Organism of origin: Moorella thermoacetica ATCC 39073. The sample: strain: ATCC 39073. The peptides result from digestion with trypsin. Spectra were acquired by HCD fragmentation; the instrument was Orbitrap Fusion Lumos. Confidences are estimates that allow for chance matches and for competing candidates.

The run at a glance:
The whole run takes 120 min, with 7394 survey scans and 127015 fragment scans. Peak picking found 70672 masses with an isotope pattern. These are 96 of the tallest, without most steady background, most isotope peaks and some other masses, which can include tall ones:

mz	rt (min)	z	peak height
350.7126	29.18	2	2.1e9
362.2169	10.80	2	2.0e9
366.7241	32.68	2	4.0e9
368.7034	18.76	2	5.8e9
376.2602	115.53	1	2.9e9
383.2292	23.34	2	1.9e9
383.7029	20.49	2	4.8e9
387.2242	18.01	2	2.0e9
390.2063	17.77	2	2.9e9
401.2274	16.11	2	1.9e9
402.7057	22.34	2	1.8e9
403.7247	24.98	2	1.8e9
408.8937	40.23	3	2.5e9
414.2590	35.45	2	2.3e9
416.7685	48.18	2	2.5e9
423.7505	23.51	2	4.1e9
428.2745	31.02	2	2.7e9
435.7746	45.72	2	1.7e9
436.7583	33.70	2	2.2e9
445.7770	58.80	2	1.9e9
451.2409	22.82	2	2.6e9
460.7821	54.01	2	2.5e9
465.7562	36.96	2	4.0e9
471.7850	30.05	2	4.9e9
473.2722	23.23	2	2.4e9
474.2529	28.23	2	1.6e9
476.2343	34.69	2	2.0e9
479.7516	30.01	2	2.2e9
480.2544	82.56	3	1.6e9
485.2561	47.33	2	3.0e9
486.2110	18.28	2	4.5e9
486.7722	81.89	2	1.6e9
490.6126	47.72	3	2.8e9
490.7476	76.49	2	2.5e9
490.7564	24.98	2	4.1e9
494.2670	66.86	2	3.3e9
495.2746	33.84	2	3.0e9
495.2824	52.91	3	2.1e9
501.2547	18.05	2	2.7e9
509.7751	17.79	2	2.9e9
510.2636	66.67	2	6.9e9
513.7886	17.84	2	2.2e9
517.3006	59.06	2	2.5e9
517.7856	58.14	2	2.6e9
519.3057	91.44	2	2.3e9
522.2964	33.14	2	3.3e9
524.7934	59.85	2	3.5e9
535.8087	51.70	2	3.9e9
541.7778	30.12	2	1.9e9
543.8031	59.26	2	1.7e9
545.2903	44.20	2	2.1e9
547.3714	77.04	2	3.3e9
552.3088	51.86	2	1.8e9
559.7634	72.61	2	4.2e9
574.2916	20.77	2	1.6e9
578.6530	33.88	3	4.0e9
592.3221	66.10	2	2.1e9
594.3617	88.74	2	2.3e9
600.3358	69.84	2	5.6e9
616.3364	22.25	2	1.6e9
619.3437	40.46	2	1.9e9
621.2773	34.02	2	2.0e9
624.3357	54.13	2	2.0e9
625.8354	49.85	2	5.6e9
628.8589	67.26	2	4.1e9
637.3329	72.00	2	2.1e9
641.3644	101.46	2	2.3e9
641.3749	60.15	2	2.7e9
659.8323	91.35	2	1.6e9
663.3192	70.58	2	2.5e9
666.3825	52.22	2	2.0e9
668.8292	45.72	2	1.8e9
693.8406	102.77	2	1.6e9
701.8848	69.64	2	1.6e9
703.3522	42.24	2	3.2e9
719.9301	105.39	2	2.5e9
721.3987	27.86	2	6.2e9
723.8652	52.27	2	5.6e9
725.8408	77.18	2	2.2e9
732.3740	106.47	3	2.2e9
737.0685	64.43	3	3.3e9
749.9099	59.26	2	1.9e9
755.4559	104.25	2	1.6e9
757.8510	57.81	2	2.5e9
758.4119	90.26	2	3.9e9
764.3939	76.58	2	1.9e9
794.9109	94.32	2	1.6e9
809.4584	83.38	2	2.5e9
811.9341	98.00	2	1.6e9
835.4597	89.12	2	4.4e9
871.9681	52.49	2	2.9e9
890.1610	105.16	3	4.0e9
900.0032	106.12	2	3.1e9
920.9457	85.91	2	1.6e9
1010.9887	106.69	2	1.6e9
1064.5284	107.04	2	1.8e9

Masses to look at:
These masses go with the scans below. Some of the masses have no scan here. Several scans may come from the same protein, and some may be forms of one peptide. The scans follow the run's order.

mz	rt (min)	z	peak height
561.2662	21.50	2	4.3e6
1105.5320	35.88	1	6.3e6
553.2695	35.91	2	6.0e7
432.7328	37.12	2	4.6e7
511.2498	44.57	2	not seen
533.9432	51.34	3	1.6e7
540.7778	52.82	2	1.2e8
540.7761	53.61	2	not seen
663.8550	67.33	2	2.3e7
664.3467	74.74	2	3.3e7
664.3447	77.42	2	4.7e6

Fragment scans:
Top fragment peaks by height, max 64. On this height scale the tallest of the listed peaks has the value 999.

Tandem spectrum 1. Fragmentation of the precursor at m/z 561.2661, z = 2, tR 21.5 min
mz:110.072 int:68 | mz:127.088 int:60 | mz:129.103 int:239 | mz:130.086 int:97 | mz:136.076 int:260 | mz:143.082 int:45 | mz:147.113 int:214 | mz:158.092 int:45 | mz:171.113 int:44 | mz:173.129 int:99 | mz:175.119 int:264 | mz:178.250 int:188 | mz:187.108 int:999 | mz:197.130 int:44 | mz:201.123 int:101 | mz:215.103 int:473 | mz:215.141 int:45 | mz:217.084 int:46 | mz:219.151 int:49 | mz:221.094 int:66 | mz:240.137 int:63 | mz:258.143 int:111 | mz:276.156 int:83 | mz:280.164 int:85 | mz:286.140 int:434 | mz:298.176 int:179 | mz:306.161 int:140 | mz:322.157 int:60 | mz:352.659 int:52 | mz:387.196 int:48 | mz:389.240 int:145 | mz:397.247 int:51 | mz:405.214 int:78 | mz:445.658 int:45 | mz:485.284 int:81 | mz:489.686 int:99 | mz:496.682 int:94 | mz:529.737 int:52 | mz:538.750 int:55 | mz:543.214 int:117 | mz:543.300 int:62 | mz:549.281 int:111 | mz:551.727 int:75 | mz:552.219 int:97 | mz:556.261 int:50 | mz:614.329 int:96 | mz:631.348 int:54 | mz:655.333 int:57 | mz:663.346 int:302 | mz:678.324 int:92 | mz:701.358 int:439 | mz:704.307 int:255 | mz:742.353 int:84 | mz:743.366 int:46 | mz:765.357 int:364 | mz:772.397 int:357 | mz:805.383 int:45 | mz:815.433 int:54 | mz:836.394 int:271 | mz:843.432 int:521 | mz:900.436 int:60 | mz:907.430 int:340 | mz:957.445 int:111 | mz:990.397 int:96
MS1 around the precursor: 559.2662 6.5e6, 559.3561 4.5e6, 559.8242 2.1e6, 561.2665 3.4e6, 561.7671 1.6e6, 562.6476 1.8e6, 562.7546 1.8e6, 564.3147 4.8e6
Candidates:
- DVAASENIM(+15.99)R (confidence 99%)
Protein: Isoleucine--tRNA ligase (ileS, Q2RK59)
Annotated peaks: y1 = 175.12, y2 = 322.16, y4 = 549.28, y5 = 678.32, y6 = 765.36, y7 = 836.39, y8 = 907.43, b2 = 215.10, b3 = 286.14, y1-NH3 = 158.09, y4-CH4SO = 485.28, y5-CH4SO = 614.33, y6-CH4SO = 701.36, y7-CH4SO = 772.40, y8-CH4SO = 843.43, a2 = 187.11, a3 = 258.14

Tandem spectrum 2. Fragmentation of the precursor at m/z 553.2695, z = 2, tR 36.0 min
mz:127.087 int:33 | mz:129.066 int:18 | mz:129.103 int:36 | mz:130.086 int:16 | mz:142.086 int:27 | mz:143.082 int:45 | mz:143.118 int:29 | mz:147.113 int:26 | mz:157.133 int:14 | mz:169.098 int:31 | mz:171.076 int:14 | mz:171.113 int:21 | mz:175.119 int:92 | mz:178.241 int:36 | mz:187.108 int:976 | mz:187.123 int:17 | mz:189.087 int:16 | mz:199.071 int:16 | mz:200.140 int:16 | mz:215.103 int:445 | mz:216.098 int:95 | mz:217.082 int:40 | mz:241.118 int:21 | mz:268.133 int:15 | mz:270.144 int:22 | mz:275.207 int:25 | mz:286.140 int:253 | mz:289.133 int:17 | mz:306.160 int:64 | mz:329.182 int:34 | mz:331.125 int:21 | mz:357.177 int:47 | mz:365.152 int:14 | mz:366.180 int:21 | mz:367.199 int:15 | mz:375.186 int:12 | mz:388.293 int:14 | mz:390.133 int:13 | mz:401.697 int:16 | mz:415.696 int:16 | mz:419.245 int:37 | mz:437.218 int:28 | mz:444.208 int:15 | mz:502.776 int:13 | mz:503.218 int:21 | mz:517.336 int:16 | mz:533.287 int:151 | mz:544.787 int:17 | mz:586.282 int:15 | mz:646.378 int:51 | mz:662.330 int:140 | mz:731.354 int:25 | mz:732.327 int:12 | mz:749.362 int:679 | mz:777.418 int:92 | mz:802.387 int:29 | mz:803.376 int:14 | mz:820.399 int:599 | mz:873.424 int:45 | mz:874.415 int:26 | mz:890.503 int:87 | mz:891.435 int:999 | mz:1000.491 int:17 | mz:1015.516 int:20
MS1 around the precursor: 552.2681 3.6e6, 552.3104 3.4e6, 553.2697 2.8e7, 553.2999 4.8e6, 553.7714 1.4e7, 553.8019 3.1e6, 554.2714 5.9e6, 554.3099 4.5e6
Against scan 1, the neutral mass is about 15.99 Da lighter. Shared peaks include that scan's b2, b3 and y1. Moved by the same mass: scan 1's y2 to 306.16, y4 to 533.29, y5 to 662.33, y6 to 749.36, y7 to 820.40.
Candidates:
- DVAASENIMR (confidence 99%)
Protein: Isoleucine--tRNA ligase (ileS, Q2RK59)
Annotated peaks: y1 = 175.12, y2 = 306.16, y3 = 419.25, y4 = 533.29, y5 = 662.33, y6 = 749.36, y6++ = 375.19, y7 = 820.40, y8 = 891.44, b2 = 215.10, b3 = 286.14, b4 = 357.18, b5 = 444.21, y2-NH3 = 289.13, y6-H2O = 731.35, y6-H2O++ = 366.18, y7-H2O = 802.39, y7-NH3 = 803.38, y7-H2O++ = 401.70, y8-H2O = 873.42, y8-NH3 = 874.42, y8-H2O++ = 437.22, b3-H2O = 268.13, a2 = 187.11, internal AA = 143.08, internal VA-CO = 143.12, internal VA = 171.11, internal SE-CO = 189.09, internal SE-H2O = 199.07, internal SE = 217.08, internal SEN = 331.13
Apparently also in the isolation window: TNLMEELKK, charge 2, m/z 553.30; its peaks: y1 = 147.11, b2 = 216.10, y2 = 275.21, b3 = 329.18, y3 = 388.29, y4 = 517.34, y5 = 646.38, y6 = 777.42, y7 = 890.50

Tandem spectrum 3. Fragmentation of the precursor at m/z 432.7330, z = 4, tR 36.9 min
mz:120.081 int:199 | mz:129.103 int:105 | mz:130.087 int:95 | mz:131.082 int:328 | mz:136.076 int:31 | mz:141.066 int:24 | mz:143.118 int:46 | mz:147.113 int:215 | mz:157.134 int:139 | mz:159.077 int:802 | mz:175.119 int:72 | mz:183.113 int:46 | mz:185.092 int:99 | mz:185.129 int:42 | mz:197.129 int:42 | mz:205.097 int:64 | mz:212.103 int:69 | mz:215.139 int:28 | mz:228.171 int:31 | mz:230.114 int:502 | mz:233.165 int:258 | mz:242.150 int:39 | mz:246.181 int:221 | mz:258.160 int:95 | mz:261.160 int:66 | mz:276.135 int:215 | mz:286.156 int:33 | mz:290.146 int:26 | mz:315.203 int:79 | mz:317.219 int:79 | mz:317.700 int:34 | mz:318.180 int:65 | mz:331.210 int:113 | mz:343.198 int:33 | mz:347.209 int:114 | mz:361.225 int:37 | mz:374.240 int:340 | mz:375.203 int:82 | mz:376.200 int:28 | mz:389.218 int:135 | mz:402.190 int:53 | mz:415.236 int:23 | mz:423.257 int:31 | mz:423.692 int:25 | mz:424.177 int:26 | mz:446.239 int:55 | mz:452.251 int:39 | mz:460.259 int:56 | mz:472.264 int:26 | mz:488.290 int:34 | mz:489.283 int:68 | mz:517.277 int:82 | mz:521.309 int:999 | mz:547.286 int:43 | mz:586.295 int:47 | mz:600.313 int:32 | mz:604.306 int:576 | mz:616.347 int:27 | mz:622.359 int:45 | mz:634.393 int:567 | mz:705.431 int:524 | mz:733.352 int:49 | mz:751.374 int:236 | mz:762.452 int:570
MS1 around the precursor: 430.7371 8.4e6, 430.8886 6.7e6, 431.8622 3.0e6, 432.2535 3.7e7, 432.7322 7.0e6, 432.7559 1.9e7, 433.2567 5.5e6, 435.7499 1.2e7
Candidates:
- QVLTHGFLVDEEGRK (confidence 45%)
Protein: Isoleucine--tRNA ligase (ileS, Q2RK59), if the peptide is right
Annotated peaks: y1 = 147.11, y4 = 489.28, y6 = 733.35, y1-H2O = 129.10, y1-NH3 = 130.09, y5-H2O = 600.31, b10-NH3++ = 547.29, immonium F = 120.08
Apparently also in the isolation window: TGAIFGAVK, charge 2, m/z 432.25; its peaks: b2 = 159.08, b3 = 230.11, y2 = 246.18, y3 = 317.22, b4 = 343.20, y4 = 374.24, y5 = 521.31, y6 = 634.39, y7 = 705.43, y8 = 762.45

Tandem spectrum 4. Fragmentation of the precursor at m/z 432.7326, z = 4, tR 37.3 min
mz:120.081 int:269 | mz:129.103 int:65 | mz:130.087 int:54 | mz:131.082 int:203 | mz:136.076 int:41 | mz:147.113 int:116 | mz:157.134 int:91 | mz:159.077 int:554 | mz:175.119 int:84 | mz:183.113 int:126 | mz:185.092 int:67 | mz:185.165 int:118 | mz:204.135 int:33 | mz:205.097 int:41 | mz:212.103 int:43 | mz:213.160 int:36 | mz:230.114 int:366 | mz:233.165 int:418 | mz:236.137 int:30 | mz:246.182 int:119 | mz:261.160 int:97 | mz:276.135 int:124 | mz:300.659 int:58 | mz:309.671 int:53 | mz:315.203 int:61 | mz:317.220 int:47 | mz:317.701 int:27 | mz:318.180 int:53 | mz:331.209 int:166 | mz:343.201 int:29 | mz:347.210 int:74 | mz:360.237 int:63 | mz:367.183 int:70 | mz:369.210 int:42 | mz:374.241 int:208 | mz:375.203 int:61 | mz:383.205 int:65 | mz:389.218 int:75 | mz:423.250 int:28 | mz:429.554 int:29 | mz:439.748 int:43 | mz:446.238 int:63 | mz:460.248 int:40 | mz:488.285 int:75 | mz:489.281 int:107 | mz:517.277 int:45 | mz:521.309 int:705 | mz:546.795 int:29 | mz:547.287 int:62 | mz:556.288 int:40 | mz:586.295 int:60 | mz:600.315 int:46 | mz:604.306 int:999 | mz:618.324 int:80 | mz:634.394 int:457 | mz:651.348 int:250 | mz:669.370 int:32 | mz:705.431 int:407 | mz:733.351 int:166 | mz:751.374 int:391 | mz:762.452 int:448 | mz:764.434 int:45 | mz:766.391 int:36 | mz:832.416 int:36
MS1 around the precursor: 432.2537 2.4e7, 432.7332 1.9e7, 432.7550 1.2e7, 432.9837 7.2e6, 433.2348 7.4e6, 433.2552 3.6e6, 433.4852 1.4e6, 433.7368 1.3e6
Candidates:
- QVLTHGFLVDEEGRK (confidence 99%)
Protein: Isoleucine--tRNA ligase (ileS, Q2RK59)
Annotated peaks: y1 = 147.11, y3 = 360.24, y4 = 489.28, y5 = 618.32, y6 = 733.35, y6++ = 367.18, y7 = 832.42, y9++ = 546.80, y11+++ = 429.55, y1-H2O = 129.10, y1-NH3 = 130.09, y4-H2O++ = 236.14, y5-H2O = 600.32, y5-H2O++ = 300.66, b6-H2O++ = 309.67, b7-NH3 = 766.39, b7-H2O++ = 383.21, b8-H2O++ = 439.75, b10-NH3++ = 547.29, immonium F = 120.08
Apparently also in the isolation window: TGAIFGAVK, charge 2, m/z 432.25; its peaks: b2 = 159.08, b3 = 230.11, y2 = 246.18, y3 = 317.22, b4 = 343.20, y4 = 374.24, y5 = 521.31, y6 = 634.39, y7 = 705.43, y8 = 762.45

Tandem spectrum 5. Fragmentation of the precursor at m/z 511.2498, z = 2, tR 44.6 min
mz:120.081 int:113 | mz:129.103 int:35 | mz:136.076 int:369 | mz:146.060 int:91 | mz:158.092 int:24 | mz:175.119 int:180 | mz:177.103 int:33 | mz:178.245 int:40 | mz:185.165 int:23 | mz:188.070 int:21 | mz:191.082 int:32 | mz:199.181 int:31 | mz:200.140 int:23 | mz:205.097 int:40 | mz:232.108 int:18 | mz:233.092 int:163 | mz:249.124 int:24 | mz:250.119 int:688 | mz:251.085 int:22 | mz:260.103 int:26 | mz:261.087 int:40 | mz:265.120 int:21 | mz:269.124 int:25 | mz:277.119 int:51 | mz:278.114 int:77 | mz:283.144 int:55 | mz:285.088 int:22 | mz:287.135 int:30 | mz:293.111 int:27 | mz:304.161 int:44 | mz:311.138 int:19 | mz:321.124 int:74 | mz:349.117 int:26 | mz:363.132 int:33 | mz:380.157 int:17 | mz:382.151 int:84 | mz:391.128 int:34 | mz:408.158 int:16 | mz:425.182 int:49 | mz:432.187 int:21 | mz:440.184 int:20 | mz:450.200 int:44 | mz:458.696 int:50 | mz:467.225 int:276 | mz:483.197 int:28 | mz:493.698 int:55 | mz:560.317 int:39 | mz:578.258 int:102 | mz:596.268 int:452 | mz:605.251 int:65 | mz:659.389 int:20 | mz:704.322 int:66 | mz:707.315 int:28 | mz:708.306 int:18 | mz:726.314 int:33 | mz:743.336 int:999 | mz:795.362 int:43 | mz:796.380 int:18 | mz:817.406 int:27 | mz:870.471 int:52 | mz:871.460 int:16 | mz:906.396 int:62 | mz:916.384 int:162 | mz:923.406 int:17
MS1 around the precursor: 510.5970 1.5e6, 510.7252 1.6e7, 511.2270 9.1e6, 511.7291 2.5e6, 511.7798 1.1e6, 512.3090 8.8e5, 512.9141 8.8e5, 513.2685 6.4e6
Candidates:
- GFLVDEEGR (confidence 45%)
Protein: Isoleucine--tRNA ligase (ileS, Q2RK59), if the peptide is right
Annotated peaks: y1 = 175.12, y5 = 605.25, y6 = 704.32, y7 = 817.41, b2 = 205.10, y1-NH3 = 158.09, a2 = 177.10, immonium F = 120.08

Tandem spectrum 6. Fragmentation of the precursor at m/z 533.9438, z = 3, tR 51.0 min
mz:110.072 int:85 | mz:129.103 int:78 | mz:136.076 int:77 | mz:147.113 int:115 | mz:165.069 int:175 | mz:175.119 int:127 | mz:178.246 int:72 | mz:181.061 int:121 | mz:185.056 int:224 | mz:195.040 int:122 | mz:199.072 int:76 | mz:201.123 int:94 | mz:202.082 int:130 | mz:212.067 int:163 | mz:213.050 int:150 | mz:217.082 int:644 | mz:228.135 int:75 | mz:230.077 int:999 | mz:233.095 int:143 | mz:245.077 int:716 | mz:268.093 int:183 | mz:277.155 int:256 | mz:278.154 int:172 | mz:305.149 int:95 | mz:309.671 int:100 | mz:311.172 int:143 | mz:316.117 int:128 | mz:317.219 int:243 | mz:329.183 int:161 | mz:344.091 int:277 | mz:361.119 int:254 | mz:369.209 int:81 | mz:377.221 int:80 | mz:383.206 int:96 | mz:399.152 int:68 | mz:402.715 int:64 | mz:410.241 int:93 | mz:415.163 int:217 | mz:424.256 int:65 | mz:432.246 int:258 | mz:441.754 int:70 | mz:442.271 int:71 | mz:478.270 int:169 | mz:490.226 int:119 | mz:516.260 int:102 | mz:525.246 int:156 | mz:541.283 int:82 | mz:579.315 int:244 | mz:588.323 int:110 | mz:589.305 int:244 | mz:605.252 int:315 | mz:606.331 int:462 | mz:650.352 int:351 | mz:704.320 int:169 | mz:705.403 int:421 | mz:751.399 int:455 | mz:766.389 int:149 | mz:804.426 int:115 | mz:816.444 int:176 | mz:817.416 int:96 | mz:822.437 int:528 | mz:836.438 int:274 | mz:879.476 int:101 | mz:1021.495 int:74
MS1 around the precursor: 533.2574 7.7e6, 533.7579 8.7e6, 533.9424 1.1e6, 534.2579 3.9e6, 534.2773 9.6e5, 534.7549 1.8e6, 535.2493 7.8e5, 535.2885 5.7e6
Compared with scan 4, the neutral mass is about 128.09 Da lighter. Moved by the same mass: scan 4's y5 to 490.23 (y4 here), y6 to 605.25 (y5 here), y7 to 704.32 (y6 here).
Candidates:
- QVLTHGFLVDEEGR (confidence 99%)
Protein: Isoleucine--tRNA ligase (ileS, Q2RK59)
Annotated peaks: y1 = 175.12, y4 = 490.23, y5 = 605.25, y6 = 704.32, y9 = 1021.50, b2 = 228.14, b4 = 442.27, b4-H2O = 424.26, b6-H2O++ = 309.67, b7-NH3 = 766.39, b7-H2O++ = 383.21, b8-NH3 = 879.48, immonium H = 110.07
Apparently also in the isolation window: DEATAFDGLK, charge 2, m/z 533.76; its peaks: y1 = 147.11, b2 = 245.08, y3 = 317.22, y4 = 432.25, y5 = 579.32, y6 = 650.35, y7 = 751.40, y8 = 822.44

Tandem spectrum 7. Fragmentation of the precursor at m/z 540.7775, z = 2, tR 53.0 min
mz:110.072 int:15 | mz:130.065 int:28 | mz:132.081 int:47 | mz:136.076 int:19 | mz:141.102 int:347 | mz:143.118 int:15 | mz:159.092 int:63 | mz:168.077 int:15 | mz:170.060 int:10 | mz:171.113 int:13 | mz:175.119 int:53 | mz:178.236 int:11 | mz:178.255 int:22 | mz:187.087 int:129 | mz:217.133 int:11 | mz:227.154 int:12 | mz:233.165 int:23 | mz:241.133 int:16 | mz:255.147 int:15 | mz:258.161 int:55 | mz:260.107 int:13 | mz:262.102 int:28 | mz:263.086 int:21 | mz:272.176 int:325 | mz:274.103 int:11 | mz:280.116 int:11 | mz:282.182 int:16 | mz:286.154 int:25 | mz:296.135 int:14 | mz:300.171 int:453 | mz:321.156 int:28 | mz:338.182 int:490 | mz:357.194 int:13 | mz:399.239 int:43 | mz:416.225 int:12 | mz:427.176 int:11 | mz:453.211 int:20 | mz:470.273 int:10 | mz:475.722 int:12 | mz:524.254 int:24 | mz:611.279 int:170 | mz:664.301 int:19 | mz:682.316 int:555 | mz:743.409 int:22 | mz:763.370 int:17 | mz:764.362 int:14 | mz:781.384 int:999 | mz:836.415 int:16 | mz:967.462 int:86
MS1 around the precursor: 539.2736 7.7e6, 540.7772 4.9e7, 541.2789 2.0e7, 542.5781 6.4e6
Candidates:
- LWVASADYR (confidence 99%)
Protein: Isoleucine--tRNA ligase (ileS, Q2RK59)
Annotated peaks: y1 = 175.12, y2 = 338.18, y3 = 453.21, y5 = 611.28, y6 = 682.32, y7 = 781.38, y8 = 967.46, b2 = 300.17, b3 = 399.24, b4 = 470.27, y2-NH3 = 321.16, y6-H2O = 664.30, y7-H2O = 763.37, y7-NH3 = 764.36, y8-NH3++ = 475.72, a2 = 272.18, internal VA-CO = 143.12, internal VA = 171.11, internal WV-CO = 258.16, internal SAD = 274.10, internal WV = 286.15, internal WVA = 357.19, immonium Y = 136.08, immonium W = 159.09

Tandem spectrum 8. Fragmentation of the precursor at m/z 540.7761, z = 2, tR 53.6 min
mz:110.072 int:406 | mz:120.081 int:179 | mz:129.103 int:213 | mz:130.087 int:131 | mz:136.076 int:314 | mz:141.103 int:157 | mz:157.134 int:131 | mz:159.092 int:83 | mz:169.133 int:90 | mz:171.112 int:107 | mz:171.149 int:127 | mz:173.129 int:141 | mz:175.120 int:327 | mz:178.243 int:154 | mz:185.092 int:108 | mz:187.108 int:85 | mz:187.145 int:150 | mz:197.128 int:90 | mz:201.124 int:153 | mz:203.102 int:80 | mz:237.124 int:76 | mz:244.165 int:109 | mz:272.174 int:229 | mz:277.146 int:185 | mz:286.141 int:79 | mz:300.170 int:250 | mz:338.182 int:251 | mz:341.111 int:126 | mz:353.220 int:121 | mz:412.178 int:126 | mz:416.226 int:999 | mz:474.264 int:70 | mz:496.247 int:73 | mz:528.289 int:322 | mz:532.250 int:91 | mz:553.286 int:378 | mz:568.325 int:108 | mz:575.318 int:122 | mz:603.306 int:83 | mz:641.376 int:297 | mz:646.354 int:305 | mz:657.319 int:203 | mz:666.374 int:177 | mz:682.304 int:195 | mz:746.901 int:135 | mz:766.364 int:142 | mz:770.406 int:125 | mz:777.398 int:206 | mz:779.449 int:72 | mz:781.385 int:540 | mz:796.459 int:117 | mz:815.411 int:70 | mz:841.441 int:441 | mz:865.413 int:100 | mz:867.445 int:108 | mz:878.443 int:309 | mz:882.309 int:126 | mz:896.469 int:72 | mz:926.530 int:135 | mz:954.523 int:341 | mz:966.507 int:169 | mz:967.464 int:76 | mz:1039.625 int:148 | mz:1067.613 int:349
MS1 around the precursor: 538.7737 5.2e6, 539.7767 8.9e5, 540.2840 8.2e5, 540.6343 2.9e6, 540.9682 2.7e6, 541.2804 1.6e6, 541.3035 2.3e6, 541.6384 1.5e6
Same precursor as scan 7. Shared peaks include that scan's b2, y1, y2, y7 and y8.
Candidates:
- LWVASADYR (confidence 99%)
Protein: Isoleucine--tRNA ligase (ileS, Q2RK59)
Annotated peaks: y1 = 175.12, y2 = 338.18, y7 = 781.39, y8 = 967.46, b2 = 300.17, a2 = 272.17, immonium Y = 136.08, immonium W = 159.09
Apparently also in the isolation window: RLEEELALLHPSGR, charge 3, m/z 540.63; its peaks: y4 = 416.23, y5 = 553.29, b5 = 657.32, b6 = 770.41, y7 = 779.45, b7 = 841.44, b8 = 954.52, b9 = 1067.61

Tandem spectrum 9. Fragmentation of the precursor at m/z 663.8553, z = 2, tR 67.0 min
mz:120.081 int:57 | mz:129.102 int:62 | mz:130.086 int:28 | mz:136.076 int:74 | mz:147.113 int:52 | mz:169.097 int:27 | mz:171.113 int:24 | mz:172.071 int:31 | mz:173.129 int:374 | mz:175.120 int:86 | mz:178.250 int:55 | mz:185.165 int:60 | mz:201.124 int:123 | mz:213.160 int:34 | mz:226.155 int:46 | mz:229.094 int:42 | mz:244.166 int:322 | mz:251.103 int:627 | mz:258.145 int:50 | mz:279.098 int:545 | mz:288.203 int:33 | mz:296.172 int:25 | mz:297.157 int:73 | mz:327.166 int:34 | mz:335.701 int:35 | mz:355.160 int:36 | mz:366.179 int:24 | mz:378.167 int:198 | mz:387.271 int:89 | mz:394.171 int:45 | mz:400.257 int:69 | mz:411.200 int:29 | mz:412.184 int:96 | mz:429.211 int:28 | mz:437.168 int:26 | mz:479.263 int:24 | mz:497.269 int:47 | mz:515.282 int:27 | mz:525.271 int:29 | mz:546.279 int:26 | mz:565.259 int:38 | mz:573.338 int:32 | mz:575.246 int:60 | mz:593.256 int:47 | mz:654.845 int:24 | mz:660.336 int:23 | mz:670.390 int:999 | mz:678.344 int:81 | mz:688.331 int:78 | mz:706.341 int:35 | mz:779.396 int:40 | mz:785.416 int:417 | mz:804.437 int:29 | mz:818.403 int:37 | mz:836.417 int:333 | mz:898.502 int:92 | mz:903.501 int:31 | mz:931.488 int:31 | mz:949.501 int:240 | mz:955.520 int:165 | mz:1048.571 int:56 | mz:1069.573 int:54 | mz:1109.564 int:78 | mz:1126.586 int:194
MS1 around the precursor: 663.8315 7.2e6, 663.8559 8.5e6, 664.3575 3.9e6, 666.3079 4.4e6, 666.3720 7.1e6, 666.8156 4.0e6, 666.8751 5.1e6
Candidates:
- SLGNGIDPADVIR (confidence 99%)
Protein: Isoleucine--tRNA ligase (ileS, Q2RK59)
Annotated peaks: y1 = 175.12, y2 = 288.20, y3 = 387.27, y5 = 573.34, y6 = 670.39, y6++ = 335.70, y7 = 785.42, y8 = 898.50, y9 = 955.52, y10 = 1069.57, y11 = 1126.59, b2 = 201.12, b3 = 258.15, b5 = 429.21, y11-NH3 = 1109.56, b4-NH3 = 355.16, b5-H2O = 411.20, b5-NH3 = 412.18, b6-NH3 = 525.27, a2 = 173.13, precursor-H2O++ = 654.85, internal PA = 169.10, internal LG = 171.11, internal GN = 172.07, internal VI-CO = 185.17, internal VI = 213.16, internal GNG = 229.09
Apparently also in the isolation window: DYVLGTYDGVPK, charge 2, m/z 663.83; its peaks: y1 = 147.11, y2 = 244.17, b2 = 279.10, b3 = 378.17, y4 = 400.26, y5 = 515.28, y6 = 678.34, y7 = 779.40, y8 = 836.42, y9 = 949.50, y10 = 1048.57

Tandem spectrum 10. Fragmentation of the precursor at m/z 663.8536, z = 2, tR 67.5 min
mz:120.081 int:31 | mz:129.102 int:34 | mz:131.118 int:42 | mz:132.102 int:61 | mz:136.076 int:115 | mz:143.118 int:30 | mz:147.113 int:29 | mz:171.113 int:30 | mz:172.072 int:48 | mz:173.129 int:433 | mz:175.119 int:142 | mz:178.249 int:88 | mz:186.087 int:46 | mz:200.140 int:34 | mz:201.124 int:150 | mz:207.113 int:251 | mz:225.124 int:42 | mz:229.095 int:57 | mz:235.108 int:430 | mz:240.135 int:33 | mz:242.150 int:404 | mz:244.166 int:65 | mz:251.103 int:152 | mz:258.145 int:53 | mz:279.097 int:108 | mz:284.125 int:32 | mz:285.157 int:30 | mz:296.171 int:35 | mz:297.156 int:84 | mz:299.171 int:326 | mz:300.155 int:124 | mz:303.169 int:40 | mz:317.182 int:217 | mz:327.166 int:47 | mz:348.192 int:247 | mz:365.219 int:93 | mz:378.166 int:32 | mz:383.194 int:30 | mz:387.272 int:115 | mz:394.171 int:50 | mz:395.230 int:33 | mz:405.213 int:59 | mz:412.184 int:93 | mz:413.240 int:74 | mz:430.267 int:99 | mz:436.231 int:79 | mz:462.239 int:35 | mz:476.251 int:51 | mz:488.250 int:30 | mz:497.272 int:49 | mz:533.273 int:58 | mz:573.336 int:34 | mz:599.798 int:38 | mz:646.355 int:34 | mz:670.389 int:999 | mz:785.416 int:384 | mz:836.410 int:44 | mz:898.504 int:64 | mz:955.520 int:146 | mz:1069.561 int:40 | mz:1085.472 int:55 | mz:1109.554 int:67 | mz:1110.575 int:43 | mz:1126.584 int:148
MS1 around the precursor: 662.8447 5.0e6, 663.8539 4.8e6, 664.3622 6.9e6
Same precursor as scan 9 and at about the same time. Shared peaks include that scan's y3, y5, y6, y7, y8, y9, y10 and y11.
Candidates:
- SLGNGIDPADVIR (confidence 99%)
Protein: Isoleucine--tRNA ligase (ileS, Q2RK59)
Annotated peaks: y1 = 175.12, y3 = 387.27, y5 = 573.34, y6 = 670.39, y7 = 785.42, y8 = 898.50, y9 = 955.52, y10 = 1069.56, y11 = 1126.58, b2 = 201.12, b3 = 258.15, y11-NH3 = 1109.55, b3-H2O = 240.14, b5-NH3 = 412.18, a2 = 173.13, internal LG-CO = 143.12, internal LG = 171.11, internal GN = 172.07, internal GNG = 229.10, internal DPA = 284.13, internal LGN = 285.16, internal GIDP = 383.19

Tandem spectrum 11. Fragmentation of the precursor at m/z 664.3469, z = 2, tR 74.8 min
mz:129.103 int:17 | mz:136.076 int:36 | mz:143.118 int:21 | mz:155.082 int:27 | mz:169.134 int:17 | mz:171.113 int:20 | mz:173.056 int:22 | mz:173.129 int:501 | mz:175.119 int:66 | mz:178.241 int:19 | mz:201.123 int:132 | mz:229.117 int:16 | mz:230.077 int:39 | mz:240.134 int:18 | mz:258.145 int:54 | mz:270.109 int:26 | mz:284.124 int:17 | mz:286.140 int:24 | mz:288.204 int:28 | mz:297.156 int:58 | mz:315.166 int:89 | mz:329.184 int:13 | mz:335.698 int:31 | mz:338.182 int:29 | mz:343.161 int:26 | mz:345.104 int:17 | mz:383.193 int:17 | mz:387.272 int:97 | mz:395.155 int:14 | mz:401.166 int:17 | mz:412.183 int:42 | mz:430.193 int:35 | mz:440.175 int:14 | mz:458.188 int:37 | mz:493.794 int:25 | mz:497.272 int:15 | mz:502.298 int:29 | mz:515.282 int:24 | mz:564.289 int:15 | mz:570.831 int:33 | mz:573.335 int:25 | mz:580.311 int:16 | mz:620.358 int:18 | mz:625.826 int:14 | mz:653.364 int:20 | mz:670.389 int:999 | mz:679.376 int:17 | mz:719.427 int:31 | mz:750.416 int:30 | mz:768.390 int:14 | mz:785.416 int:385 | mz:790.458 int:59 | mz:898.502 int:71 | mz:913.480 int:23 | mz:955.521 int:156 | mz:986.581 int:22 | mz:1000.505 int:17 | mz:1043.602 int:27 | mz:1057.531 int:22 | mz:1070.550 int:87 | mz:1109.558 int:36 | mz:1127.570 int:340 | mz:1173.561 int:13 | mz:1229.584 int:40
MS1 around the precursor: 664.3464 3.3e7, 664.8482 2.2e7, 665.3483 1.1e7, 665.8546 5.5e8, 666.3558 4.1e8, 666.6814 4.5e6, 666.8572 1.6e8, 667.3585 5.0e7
Compared with scan 9, the neutral mass is about 0.98 Da heavier. Shared peaks include that scan's y2, y3, y5, y6, y6++, y7, y8 and y9. Moved by the same mass: that scan's b5 to 430.19, y10 to 1070.55, y11 to 1127.57.
Candidates:
- SLGN(+0.98)GIDPADVIR (confidence 99%)
Protein: Isoleucine--tRNA ligase (ileS, Q2RK59)
Annotated peaks: y1 = 175.12, y2 = 288.20, y3 = 387.27, y4 = 502.30, y5 = 573.34, y6 = 670.39, y6++ = 335.70, y7 = 785.42, y8 = 898.50, y9 = 955.52, y10 = 1070.55, y11 = 1127.57, y11++ = 564.29, b2 = 201.12, b3 = 258.15, b5 = 430.19, y6-NH3 = 653.36, y7-NH3 = 768.39, y11-H2O = 1109.56, b3-H2O = 240.13, b5-H2O = 412.18, a2 = 173.13, internal LG-CO = 143.12, internal LG = 171.11, internal GN(+0.98) = 173.06, internal ID = 229.12, internal GN(+0.98)G = 230.08, internal DPA = 284.12, internal LGN(+0.98) = 286.14, internal LGN(+0.98)G = 343.16, internal GIDP = 383.19, internal N(+0.98)GID = 401.17

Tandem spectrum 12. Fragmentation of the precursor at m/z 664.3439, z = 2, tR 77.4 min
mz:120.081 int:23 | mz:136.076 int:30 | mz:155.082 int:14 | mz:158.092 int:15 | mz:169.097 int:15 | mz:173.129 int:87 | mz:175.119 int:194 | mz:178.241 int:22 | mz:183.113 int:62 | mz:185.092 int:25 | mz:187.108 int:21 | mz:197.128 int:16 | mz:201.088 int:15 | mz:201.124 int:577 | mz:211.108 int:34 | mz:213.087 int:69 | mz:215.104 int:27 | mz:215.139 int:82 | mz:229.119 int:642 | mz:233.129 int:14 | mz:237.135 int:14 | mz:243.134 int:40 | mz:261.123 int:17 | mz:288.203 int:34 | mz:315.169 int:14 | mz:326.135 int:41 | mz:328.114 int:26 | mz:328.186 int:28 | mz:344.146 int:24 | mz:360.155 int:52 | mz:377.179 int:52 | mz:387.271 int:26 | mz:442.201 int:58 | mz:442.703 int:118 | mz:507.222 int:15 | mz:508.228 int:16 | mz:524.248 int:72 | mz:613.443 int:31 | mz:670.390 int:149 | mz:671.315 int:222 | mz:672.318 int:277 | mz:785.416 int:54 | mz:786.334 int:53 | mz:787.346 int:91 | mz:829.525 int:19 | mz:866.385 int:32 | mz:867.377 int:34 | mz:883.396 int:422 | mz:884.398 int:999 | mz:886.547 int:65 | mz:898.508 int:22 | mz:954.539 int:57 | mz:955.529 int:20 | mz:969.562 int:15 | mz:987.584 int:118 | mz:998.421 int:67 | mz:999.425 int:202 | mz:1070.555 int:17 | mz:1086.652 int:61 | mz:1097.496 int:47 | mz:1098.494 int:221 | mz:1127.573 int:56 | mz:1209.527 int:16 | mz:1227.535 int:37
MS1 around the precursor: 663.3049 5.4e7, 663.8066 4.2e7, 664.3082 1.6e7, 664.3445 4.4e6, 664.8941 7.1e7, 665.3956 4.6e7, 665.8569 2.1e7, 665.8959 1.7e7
Same precursor as scan 11, but 3 min later. The peaks in common include that scan's y2, y3, y6, y7, y8, y9, y10 and y11.
Candidates:
- SLGN(+0.98)GIDPADVIR (confidence 99%)
Protein: Isoleucine--tRNA ligase (ileS, Q2RK59)
Annotated peaks: y1 = 175.12, y2 = 288.20, y3 = 387.27, y6 = 670.39, y7 = 785.42, y8 = 898.51, y9 = 955.53, y10 = 1070.56, y11 = 1127.57, b2 = 201.12, y1-NH3 = 158.09, b2-H2O = 183.11, a2 = 173.13, internal DVI = 328.19

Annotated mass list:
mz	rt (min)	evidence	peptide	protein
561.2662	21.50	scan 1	DVAASENIM(+15.99)R	ileS
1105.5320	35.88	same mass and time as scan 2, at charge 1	DVAASENIMR	ileS
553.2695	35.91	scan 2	DVAASENIMR	ileS
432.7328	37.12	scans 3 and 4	QVLTHGFLVDEEGRK	ileS
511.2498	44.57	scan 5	GFLVDEEGR (only a guess)	ileS, if the peptide is right
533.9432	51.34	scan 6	QVLTHGFLVDEEGR	ileS
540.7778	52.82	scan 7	LWVASADYR	ileS
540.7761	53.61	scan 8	LWVASADYR	ileS
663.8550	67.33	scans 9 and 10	SLGNGIDPADVIR	ileS
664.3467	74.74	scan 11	SLGN(+0.98)GIDPADVIR	ileS
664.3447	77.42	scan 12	SLGN(+0.98)GIDPADVIR	ileS

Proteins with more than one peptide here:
- Scans 1, 2, 4, 6, 7, 8, 9, 10, 11 and 12: 5 peptides of Isoleucine--tRNA ligase (ileS, Q2RK59). These scans cover residues 582-596, 600-612, 621-629 and 631-640 of its 930 residues. Scans 3 and 5 may belong here too.